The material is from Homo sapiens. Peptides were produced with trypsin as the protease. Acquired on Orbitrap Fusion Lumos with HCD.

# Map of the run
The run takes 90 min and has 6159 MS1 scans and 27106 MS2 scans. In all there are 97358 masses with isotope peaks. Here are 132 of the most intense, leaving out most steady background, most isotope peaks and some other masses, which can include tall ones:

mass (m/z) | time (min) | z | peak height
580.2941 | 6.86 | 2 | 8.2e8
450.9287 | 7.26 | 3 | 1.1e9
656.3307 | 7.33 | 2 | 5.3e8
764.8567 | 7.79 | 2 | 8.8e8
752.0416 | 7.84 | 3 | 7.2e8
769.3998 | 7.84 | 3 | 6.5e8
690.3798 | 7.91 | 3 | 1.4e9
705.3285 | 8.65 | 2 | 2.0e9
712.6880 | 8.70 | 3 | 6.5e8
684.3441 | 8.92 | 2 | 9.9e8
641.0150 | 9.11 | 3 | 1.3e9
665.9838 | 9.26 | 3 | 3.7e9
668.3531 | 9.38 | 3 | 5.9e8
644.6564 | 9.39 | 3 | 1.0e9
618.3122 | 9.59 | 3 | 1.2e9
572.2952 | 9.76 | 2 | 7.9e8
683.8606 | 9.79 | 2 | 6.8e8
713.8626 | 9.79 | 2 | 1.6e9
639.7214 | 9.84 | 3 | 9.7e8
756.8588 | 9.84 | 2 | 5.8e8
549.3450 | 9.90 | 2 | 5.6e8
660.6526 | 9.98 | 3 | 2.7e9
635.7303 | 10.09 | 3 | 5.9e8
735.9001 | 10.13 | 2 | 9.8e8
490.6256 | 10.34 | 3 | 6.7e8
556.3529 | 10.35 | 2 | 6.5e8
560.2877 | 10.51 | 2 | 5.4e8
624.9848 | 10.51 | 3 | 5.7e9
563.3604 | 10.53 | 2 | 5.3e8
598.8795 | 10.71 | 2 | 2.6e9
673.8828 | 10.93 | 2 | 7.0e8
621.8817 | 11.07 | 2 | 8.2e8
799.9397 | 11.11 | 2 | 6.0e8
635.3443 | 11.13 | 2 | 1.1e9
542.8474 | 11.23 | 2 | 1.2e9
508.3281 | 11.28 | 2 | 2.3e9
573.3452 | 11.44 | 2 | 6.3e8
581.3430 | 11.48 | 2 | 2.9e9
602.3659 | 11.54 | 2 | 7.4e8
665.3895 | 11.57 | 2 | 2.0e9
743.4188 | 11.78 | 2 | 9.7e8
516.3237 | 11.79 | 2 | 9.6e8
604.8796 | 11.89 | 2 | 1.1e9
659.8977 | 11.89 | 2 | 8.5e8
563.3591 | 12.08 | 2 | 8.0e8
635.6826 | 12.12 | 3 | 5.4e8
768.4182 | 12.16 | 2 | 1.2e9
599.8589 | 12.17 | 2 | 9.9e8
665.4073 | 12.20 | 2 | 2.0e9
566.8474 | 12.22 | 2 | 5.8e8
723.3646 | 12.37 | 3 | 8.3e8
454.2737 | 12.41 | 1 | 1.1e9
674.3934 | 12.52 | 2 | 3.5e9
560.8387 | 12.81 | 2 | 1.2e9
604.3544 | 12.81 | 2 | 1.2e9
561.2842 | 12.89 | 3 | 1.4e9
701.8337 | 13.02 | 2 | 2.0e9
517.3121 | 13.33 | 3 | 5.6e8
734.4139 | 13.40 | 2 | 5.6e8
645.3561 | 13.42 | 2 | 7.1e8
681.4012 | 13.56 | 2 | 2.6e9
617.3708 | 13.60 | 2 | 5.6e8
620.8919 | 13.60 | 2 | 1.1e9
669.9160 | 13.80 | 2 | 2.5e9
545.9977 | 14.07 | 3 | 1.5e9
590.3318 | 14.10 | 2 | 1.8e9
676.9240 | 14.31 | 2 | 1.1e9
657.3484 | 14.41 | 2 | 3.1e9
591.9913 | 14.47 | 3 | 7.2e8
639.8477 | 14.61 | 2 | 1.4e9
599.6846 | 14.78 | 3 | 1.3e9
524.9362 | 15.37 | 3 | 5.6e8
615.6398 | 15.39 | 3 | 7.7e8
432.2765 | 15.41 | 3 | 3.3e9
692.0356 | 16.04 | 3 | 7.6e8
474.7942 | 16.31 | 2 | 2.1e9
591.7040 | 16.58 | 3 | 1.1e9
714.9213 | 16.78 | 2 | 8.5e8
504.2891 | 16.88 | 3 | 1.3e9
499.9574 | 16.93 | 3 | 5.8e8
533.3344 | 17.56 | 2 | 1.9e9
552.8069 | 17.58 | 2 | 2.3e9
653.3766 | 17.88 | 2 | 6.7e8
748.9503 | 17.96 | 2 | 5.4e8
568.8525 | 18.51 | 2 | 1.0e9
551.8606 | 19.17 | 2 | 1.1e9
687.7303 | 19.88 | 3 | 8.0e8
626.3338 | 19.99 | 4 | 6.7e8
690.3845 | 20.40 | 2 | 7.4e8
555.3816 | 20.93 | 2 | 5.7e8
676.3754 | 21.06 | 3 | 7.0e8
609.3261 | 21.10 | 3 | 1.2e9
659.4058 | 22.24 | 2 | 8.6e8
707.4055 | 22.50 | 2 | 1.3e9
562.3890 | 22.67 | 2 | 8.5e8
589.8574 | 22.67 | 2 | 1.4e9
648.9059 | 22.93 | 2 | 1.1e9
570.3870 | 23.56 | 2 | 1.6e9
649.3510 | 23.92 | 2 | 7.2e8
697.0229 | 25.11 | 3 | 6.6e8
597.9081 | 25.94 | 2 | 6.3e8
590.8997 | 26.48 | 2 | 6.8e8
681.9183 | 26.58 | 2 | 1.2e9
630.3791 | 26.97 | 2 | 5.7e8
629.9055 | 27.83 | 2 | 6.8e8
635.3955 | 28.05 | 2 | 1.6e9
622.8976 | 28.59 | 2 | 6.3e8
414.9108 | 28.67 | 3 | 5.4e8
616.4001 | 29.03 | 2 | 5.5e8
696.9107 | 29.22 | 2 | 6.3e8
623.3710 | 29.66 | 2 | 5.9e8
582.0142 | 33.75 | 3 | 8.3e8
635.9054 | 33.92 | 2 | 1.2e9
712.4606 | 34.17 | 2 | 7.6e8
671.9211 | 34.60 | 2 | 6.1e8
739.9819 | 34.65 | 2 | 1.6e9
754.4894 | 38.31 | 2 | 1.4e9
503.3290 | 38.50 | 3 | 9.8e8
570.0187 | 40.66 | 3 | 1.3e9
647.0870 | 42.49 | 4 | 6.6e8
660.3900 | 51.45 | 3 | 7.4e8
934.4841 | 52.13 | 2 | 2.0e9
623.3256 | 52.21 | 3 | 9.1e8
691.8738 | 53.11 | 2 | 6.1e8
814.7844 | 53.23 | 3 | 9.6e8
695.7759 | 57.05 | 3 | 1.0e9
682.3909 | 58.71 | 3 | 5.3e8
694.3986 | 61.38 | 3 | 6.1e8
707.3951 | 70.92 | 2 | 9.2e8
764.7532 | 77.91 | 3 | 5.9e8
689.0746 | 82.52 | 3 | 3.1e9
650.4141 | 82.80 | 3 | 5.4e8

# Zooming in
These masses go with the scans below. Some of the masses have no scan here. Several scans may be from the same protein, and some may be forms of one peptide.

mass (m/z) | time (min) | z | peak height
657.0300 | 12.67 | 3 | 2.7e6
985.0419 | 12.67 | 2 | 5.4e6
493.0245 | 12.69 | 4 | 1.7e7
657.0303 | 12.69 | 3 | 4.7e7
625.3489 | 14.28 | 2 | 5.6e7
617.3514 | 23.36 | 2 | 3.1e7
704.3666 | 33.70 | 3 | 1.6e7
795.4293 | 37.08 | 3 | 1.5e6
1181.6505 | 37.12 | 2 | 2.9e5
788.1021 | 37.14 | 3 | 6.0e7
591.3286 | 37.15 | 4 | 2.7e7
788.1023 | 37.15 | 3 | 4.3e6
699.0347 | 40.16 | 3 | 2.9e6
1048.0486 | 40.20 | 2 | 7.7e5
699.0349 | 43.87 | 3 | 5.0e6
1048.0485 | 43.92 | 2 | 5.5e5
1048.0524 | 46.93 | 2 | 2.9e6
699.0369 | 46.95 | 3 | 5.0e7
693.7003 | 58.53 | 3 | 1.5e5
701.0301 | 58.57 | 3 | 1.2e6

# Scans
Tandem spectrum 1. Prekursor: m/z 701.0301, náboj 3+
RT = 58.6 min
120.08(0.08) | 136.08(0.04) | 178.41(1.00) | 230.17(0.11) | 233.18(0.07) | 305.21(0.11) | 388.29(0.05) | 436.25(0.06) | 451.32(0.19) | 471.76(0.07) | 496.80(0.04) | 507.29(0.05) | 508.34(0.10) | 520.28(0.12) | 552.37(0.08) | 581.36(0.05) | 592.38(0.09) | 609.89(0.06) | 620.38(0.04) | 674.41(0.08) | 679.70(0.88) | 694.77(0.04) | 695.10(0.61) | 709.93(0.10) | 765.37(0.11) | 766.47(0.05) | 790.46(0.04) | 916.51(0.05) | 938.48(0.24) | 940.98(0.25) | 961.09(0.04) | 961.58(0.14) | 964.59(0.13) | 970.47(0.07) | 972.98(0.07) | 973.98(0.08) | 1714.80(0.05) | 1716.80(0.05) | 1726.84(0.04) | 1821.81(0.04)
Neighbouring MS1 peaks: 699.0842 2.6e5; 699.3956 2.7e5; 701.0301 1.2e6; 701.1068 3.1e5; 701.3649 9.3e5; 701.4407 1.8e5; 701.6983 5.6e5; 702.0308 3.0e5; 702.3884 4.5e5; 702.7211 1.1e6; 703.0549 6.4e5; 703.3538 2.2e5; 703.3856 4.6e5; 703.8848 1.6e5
Marked peaks: {"imm F": 120.08, "intact tag": 305.21, "b1": 436.25, "y1": 451.32, "b2": 507.29, "y2": 508.34, "a3": 592.38, "b3": 620.38, "p-CH4SO+++": 679.70}
Putative peptide: (+304.21)-MAIM(+15.99)VQSPMFDGK(+304.21) with a sodium ion in place of a proton (+21.982 Da) (unlocalised) (long shot, 25%); alternatively (+304.21)-MAIMVQSPM(+15.99)FDGK(+304.21) plus a sodium ion in place of a proton (+21.982 Da), site not determined (long shot, 15%); alternatively anything else (toss-up, 60%)
Localization is not certain.
Source protein: Poly [ADP-ribose] polymerase 1 (PARP1, P09874), if the peptide is right

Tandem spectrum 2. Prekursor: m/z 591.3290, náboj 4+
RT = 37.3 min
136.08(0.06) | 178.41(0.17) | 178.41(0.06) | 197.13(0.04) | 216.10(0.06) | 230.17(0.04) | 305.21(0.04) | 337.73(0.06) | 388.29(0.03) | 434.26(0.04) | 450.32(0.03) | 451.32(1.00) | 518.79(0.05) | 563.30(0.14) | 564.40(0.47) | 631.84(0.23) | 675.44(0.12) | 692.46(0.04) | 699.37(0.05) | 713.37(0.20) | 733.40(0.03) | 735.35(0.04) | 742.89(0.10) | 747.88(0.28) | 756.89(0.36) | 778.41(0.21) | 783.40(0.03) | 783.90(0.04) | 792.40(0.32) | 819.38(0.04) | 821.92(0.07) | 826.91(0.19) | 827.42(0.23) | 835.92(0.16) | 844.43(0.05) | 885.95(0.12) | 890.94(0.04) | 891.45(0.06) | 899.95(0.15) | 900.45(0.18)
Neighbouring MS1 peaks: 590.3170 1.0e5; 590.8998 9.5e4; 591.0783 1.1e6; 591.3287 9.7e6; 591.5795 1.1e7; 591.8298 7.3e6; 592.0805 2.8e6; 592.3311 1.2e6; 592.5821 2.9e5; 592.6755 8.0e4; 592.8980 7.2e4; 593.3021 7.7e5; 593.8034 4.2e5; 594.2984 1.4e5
Marked peaks: {"imm Y": 136.08, "int SQ": 216.10, "intact tag": 305.21, "b1": 434.26, "y1": 451.32, "b6++": 518.79, "b2": 563.30, "y2": 564.40, "b8++": 631.84, "y3-NH3": 675.44, "y3": 692.46, "b9++": 713.37, "b4": 733.40, "b10-H2O++": 747.88, "b10++": 756.89, "b11-H2O++": 783.40, "b11-H2O++ M+1": 783.90, "b11++": 792.40, "b12-H2O++": 826.91, "b12-H2O++ M+1": 827.42, "b12++": 835.92, "b13-H2O++": 890.94, "b13-H2O++ M+1": 891.45, "b13++": 899.95, "b13++ M+1": 900.45}
Putative peptide: (+304.21)-EELGFRPEYSASQLK(+304.21) (near certain, 99%)
Source protein: Poly [ADP-ribose] polymerase 1 (PARP1, P09874)

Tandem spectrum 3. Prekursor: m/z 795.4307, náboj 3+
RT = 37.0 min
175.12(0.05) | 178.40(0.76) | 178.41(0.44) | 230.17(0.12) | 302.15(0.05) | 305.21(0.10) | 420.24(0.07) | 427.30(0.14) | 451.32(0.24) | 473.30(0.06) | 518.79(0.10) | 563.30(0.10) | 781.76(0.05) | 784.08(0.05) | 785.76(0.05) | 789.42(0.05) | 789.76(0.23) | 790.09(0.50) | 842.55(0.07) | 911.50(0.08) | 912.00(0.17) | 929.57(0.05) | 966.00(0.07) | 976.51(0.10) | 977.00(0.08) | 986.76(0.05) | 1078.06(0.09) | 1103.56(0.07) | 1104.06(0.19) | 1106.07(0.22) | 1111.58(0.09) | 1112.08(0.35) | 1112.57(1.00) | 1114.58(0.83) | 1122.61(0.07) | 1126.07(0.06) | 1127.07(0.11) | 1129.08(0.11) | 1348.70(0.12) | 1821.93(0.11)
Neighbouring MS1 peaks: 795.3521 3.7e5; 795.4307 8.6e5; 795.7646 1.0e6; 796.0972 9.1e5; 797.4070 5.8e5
Marked peaks: {"intact tag": 305.21, "y1": 451.32, "b6++": 518.79, "b2": 563.30, "p-H2O+++": 789.42, "p-NH3+++": 789.76, "p-NH3+++ M+1": 790.09, "y13++": 911.50, "y13++ M+1": 912.00, "y9": 1348.70}
Putative peptide: (+304.21)-EELGFRPEYSASQLK(+304.21) plus a sodium ion in place of a proton (+21.982 Da), site not determined (long shot, 25%); alternatively anything else (likely, 75%)
Source protein: Poly [ADP-ribose] polymerase 1 (PARP1, P09874), if the peptide is right

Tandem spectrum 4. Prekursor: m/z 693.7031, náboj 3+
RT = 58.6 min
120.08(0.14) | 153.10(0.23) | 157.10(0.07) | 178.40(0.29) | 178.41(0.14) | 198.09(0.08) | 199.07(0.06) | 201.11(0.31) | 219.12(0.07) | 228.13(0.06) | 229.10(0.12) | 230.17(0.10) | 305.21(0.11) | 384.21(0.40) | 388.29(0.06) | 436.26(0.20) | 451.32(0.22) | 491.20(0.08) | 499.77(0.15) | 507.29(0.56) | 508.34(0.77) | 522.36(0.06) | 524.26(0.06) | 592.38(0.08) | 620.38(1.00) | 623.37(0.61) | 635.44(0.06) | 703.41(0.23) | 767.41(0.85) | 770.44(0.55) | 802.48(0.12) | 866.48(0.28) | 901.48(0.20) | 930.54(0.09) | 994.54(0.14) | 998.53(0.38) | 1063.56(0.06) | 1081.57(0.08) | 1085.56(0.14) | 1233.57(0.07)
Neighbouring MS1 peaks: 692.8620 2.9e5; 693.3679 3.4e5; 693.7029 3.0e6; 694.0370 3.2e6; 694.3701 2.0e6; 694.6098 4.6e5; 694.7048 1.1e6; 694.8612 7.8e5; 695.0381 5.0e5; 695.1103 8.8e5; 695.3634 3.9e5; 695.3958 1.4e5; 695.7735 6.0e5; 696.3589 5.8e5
Marked peaks: {"imm F": 120.08, "int PM-CO": 201.11, "int VQ": 228.13, "int PM": 229.10, "intact tag": 305.21, "b1": 436.26, "y1": 451.32, "int PMFD": 491.20, "y6++": 499.77, "b2": 507.29, "y2": 508.34, "a3": 592.38, "b3": 620.38, "y3": 623.37, "b4-CH4SO": 703.41, "b4": 767.41, "y4": 770.44, "b5-CH4SO": 802.48, "b5": 866.48, "y5": 901.48, "b6-CH4SO": 930.54, "b6": 994.54, "y6": 998.53, "b7-H2O": 1063.56, "b7": 1081.57, "y7": 1085.56}
Putative peptide: (+304.21)-MAIM(+15.99)VQSPMFDGK(+304.21) (near certain, 99%)
Source protein: Poly [ADP-ribose] polymerase 1 (PARP1, P09874)

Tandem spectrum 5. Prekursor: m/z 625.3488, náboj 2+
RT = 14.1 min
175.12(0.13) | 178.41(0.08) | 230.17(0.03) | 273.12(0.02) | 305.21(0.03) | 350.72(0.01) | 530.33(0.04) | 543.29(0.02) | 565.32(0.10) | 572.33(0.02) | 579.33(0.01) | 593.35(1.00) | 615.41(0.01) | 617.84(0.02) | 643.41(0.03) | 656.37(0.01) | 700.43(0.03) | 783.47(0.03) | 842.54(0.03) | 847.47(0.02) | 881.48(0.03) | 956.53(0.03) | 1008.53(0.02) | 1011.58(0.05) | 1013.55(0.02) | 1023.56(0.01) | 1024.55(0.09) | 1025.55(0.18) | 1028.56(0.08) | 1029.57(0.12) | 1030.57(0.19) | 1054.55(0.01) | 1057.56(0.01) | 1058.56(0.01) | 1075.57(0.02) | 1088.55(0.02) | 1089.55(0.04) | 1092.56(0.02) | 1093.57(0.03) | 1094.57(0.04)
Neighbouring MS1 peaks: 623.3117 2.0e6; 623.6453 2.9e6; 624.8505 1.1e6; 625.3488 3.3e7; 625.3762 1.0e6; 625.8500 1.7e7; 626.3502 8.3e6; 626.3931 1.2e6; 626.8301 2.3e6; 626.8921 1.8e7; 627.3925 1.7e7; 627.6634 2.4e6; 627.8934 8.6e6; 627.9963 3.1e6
Marked peaks: {"y1": 175.12, "y2-NH3": 273.12, "intact tag": 305.21, "b2": 530.33, "y5-CH4SO": 543.29, "p-CH4SO++": 593.35, "a3": 615.41, "b3": 643.41, "y6-CH4SO": 656.37, "b4": 700.43, "b5-CH4SO": 783.47, "b5": 847.47, "b7-CH4SO": 1011.58, "b7-H2O": 1057.56, "b7-H2O M+1": 1058.56, "b7": 1075.57}
Putative peptide: (+304.21)-PQLGM(+15.99)IDR (likely, 80%); alternatively anything else (long shot, 20%)
Source protein: Poly [ADP-ribose] polymerase 1 (PARP1, P09874), if the peptide is right

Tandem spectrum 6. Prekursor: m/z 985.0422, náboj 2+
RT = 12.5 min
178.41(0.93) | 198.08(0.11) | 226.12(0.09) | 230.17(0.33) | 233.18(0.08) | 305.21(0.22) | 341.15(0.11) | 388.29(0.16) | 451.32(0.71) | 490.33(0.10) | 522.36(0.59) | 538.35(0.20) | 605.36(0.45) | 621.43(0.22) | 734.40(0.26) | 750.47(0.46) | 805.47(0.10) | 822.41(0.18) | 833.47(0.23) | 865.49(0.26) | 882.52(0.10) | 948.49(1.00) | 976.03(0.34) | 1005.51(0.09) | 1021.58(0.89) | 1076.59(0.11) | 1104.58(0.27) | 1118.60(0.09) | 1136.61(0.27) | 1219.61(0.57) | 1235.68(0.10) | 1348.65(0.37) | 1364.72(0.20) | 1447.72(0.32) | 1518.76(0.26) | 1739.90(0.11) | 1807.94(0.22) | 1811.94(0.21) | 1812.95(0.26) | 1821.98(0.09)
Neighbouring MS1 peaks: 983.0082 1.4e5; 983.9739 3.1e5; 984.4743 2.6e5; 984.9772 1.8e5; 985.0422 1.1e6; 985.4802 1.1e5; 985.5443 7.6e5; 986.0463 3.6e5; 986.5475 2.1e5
Marked peaks: {"intact tag": 305.21, "y1": 451.32, "b2": 490.33, "y2": 522.36, "b3": 605.36, "y3": 621.43, "b4": 734.40, "y4": 750.47, "a5": 805.47, "b5": 833.47, "y5": 865.49, "b6": 948.49, "p-H2O++": 976.03, "b7": 1005.51, "y7": 1021.58, "a8": 1076.59, "b8": 1104.58, "y8-H2O": 1118.60, "y8": 1136.61, "b9": 1219.61, "y9": 1235.68, "b10": 1348.65, "y10": 1364.72, "b11": 1447.72, "b12": 1518.76}
Putative peptide: K(+304.21)GDEVDGVDEVAK(+304.21) (very likely, 95%)
Source protein: Poly [ADP-ribose] polymerase 1 (PARP1, P09874)

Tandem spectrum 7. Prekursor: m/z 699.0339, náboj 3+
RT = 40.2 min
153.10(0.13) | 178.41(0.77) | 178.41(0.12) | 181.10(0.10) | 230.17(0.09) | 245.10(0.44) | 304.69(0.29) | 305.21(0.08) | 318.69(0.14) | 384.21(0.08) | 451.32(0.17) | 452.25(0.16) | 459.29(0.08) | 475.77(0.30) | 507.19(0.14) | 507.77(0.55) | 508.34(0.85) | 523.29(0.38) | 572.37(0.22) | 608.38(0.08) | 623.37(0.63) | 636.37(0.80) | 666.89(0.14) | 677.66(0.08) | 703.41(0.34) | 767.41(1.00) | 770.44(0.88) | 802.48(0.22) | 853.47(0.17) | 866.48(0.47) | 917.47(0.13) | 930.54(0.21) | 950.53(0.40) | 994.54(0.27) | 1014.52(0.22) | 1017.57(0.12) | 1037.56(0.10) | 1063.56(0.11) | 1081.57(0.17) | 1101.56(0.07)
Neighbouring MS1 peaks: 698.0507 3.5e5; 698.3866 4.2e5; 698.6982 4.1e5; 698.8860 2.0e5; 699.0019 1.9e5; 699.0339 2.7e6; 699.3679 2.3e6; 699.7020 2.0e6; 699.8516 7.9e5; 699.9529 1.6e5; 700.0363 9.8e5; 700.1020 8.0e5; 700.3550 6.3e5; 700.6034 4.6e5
Against scan 4, the neutral mass is about 15.99 Da heavier. Recurring here: that scan's b4, b5, b6, b7, y1, y2, y3 and y4. Shifted by that mass: that scan's b1 to 452.25, b2 to 523.29, b3 to 636.37, y5 to 917.47, y6 to 1014.52.
Marked peaks: {"int PM(+15.99)": 245.10, "intact tag": 305.21, "y1": 451.32, "b1": 452.25, "b2-CH4SO": 459.29, "y6-CH4SO++": 475.77, "int PM(+15.99)FD": 507.19, "y6++": 507.77, "y2": 508.34, "b2": 523.29, "b3-CH4SO": 572.37, "a3": 608.38, "y3": 623.37, "b3": 636.37, "b4-CH4SO": 703.41, "b4": 767.41, "y4": 770.44, "b5-CH4SO": 802.48, "y5-CH4SO": 853.47, "b5": 866.48, "y5": 917.47, "b6-CH4SO": 930.54, "y6-CH4SO": 950.53, "b6": 994.54, "y6": 1014.52, "b7-CH4SO": 1017.57, "y7-CH4SO": 1037.56, "b7-H2O": 1063.56, "b7": 1081.57, "y7": 1101.56}
Putative peptide: (+304.21)-M(+15.99)AIMVQSPM(+15.99)FDGK(+304.21) (near certain, 99%)
Source protein: Poly [ADP-ribose] polymerase 1 (PARP1, P09874)

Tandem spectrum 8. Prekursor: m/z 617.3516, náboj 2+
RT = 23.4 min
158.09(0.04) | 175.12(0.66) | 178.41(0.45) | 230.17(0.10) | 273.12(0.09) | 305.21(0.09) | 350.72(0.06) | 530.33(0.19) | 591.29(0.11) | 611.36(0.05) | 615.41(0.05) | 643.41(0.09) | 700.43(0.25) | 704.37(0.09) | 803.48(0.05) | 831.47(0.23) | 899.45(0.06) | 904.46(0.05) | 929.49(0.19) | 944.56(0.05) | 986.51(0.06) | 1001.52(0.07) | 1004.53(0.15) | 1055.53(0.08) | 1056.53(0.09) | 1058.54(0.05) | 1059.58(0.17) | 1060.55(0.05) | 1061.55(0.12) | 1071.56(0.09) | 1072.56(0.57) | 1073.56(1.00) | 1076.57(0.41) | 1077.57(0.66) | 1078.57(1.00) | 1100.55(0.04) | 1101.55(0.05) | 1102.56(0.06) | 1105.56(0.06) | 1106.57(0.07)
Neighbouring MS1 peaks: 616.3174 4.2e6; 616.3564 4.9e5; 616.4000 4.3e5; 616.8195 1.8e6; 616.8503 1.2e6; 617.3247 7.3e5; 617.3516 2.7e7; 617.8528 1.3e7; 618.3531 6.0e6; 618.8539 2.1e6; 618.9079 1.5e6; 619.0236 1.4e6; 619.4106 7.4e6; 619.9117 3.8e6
Marked peaks: {"y1-NH3": 158.09, "y1": 175.12, "y2-NH3": 273.12, "intact tag": 305.21, "b2": 530.33, "y5": 591.29, "a3": 615.41, "b3": 643.41, "b4": 700.43, "y6": 704.37, "a5": 803.48, "b5": 831.47, "b6": 944.56, "b7": 1059.58}
Putative peptide: (+304.21)-PQLGMIDR (near certain, 99%)
Source protein: Poly [ADP-ribose] polymerase 1 (PARP1, P09874)

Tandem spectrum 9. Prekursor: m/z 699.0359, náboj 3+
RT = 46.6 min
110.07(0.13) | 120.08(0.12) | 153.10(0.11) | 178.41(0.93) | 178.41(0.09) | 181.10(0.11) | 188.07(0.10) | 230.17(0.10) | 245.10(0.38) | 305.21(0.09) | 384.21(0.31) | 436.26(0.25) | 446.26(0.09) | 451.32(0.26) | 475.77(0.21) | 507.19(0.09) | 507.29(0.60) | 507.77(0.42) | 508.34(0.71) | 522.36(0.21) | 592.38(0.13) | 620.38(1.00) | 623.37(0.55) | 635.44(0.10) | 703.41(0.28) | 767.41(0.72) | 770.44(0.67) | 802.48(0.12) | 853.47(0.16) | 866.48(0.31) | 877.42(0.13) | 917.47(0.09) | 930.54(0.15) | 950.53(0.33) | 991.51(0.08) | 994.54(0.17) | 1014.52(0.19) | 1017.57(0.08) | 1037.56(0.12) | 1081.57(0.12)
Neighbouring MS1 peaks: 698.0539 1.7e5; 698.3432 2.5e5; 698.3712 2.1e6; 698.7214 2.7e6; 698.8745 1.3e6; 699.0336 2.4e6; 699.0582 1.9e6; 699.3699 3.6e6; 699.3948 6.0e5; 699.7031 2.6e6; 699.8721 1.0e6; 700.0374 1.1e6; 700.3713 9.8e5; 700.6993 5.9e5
Same precursor as scan 7, but 6 min later. A modification may sit on another residue here, which would move the fragments between the two sites. Recurring here: that scan's b7, y1, y2, y3, y4, y5, y6 and y6++.
Marked peaks: {"imm F": 120.08, "int PM(+15.99)": 245.10, "intact tag": 305.21, "b1": 436.26, "y1": 451.32, "y6-CH4SO++": 475.77, "int PM(+15.99)FD": 507.19, "b2": 507.29, "y6++": 507.77, "y2": 508.34, "a3": 592.38, "b3": 620.38, "y3": 623.37, "b4-CH4SO": 703.41, "b4": 767.41, "y4": 770.44, "b5-CH4SO": 802.48, "y5-CH4SO": 853.47, "b5": 866.48, "y5": 917.47, "b6-CH4SO": 930.54, "y6-CH4SO": 950.53, "b6": 994.54, "y6": 1014.52, "b7-CH4SO": 1017.57, "y7-CH4SO": 1037.56, "b7": 1081.57}
Putative peptide: (+304.21)-MAIM(+15.99)VQSPM(+15.99)FDGK(+304.21) (near certain, 99%)
Source protein: Poly [ADP-ribose] polymerase 1 (PARP1, P09874)

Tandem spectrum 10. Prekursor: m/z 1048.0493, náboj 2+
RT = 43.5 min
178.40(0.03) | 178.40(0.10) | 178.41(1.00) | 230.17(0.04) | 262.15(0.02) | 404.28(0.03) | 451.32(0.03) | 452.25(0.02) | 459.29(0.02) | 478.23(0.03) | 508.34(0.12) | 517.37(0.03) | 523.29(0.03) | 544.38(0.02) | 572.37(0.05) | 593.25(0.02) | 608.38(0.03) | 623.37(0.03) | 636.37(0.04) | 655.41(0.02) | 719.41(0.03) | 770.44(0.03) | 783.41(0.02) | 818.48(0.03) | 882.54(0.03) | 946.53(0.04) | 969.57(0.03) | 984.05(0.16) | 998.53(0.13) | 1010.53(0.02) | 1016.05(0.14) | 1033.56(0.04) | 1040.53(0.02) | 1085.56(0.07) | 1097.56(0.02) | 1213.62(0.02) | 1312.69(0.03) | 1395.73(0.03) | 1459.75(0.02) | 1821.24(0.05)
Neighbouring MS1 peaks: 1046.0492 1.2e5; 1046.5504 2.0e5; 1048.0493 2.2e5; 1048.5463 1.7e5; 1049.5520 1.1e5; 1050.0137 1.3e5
Same neutral mass as scan 9, in a different charge state, but 3 min earlier. A modification may sit on another residue here, which would move the fragments between the two sites. The peaks in common include scan 9's y1, y2, y3 and y4.
Marked peaks: {"y1": 451.32, "b1": 452.25, "b2-CH4SO": 459.29, "y2": 508.34, "b2": 523.29, "b3-CH4SO": 572.37, "a3": 608.38, "y3": 623.37, "b3": 636.37, "b4-CH4SO": 719.41, "y4": 770.44, "b4": 783.41, "b5-CH4SO": 818.48, "b6-CH4SO": 946.53, "y6": 998.53, "b6": 1010.53, "p-CH4SO++": 1016.05, "b7-CH4SO": 1033.56, "y7": 1085.56, "b7": 1097.56, "y8": 1213.62, "y9": 1312.69, "y10-CH4SO": 1395.73}
Putative peptide: (+304.21)-M(+15.99)AIM(+15.99)VQSPMFDGK(+304.21) (near certain, 99%)
Source protein: Poly [ADP-ribose] polymerase 1 (PARP1, P09874)

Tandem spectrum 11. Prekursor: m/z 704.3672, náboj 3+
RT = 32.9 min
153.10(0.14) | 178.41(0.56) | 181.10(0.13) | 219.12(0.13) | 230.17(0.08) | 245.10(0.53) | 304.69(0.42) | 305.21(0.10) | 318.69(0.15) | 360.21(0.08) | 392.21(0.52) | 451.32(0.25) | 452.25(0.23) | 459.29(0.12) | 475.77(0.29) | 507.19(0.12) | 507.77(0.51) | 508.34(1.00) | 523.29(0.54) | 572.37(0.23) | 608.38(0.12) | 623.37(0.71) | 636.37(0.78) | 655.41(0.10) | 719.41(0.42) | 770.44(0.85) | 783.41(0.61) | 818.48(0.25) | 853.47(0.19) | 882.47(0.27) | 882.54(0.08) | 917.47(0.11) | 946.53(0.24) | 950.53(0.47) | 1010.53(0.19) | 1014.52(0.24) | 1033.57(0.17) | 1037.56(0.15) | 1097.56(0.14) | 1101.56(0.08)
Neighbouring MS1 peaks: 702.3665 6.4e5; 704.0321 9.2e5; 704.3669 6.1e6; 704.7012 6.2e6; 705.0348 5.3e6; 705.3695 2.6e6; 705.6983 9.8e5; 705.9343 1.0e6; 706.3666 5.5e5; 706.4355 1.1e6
Relative to scan 9, this peptide measures about 15.99 Da heavier. Recurring here: that scan's y1, y2, y3, y4, y5, y6 and y6++. Moved by the same mass: that scan's b4 to 783.41, b5 to 882.47, b6 to 1010.53, b7 to 1097.56.
Marked peaks: {"int PM(+15.99)": 245.10, "intact tag": 305.21, "y1": 451.32, "y6-CH4SO++": 475.77, "int PM(+15.99)FD": 507.19, "y6++": 507.77, "y2": 508.34, "y3": 623.37, "y4": 770.44, "b4": 783.41, "y5-CH4SO": 853.47, "b5": 882.47, "y5": 917.47, "y6-CH4SO": 950.53, "b6": 1010.53, "y6": 1014.52, "y7-CH4SO": 1037.56, "b7": 1097.56, "y7": 1101.56}
Putative peptide: (+304.21)-M(+31.99)AIMVQSPM(+15.99)FDGK(+304.21) (toss-up, 55%); alternatively (+304.21)-MAIM(+31.99)VQSPM(+15.99)FDGK(+304.21) (long shot, 30%)
Localization is not certain.
Source protein: Poly [ADP-ribose] polymerase 1 (PARP1, P09874)

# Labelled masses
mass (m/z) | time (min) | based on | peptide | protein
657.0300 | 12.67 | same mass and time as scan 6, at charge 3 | K(+304.21)GDEVDGVDEVAK(+304.21) | PARP1
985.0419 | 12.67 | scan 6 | K(+304.21)GDEVDGVDEVAK(+304.21) | PARP1
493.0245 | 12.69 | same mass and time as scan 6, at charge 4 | K(+304.21)GDEVDGVDEVAK(+304.21) | PARP1
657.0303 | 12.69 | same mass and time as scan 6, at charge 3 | K(+304.21)GDEVDGVDEVAK(+304.21) | PARP1
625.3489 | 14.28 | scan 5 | (+304.21)-PQLGM(+15.99)IDR (uncertain) | PARP1, if the peptide is right
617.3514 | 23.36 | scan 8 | (+304.21)-PQLGMIDR | PARP1
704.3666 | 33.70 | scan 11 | (+304.21)-M(+31.99)AIMVQSPM(+15.99)FDGK(+304.21) (site uncertain) | PARP1
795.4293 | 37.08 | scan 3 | (+304.21)-EELGFRPEYSASQLK(+304.21), carrying a sodium ion in place of a proton (+21.982 Da) at an undetermined site (only a guess) | PARP1, if the peptide is right
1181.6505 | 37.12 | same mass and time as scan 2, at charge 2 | (+304.21)-EELGFRPEYSASQLK(+304.21) | PARP1
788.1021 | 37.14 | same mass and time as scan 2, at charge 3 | (+304.21)-EELGFRPEYSASQLK(+304.21) | PARP1
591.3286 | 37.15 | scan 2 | (+304.21)-EELGFRPEYSASQLK(+304.21) | PARP1
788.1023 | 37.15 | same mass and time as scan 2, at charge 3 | (+304.21)-EELGFRPEYSASQLK(+304.21) | PARP1
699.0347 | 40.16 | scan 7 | (+304.21)-M(+15.99)AIMVQSPM(+15.99)FDGK(+304.21) | PARP1
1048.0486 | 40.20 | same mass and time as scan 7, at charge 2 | (+304.21)-M(+15.99)AIMVQSPM(+15.99)FDGK(+304.21) | PARP1
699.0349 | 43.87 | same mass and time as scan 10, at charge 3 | (+304.21)-M(+15.99)AIM(+15.99)VQSPMFDGK(+304.21) | PARP1
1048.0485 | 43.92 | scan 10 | (+304.21)-M(+15.99)AIM(+15.99)VQSPMFDGK(+304.21) | PARP1
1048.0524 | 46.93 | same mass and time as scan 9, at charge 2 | (+304.21)-MAIM(+15.99)VQSPM(+15.99)FDGK(+304.21) | PARP1
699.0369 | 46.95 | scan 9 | (+304.21)-MAIM(+15.99)VQSPM(+15.99)FDGK(+304.21) | PARP1
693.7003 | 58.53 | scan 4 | (+304.21)-MAIM(+15.99)VQSPMFDGK(+304.21) | PARP1
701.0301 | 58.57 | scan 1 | (+304.21)-MAIM(+15.99)VQSPMFDGK(+304.21) and a sodium ion in place of a proton (+21.982 Da), position not fixed by the fragments (only a guess) | PARP1, if the peptide is right

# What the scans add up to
- Scans 2, 4, 6, 7, 8, 9, 10 and 11: 4 peptides of Poly [ADP-ribose] polymerase 1 (PARP1, P09874). These scans cover residues 35-47, 149-156, 168-182 and 209-221 of its 1014 residues. Scans 1, 3 and 5 may belong here too.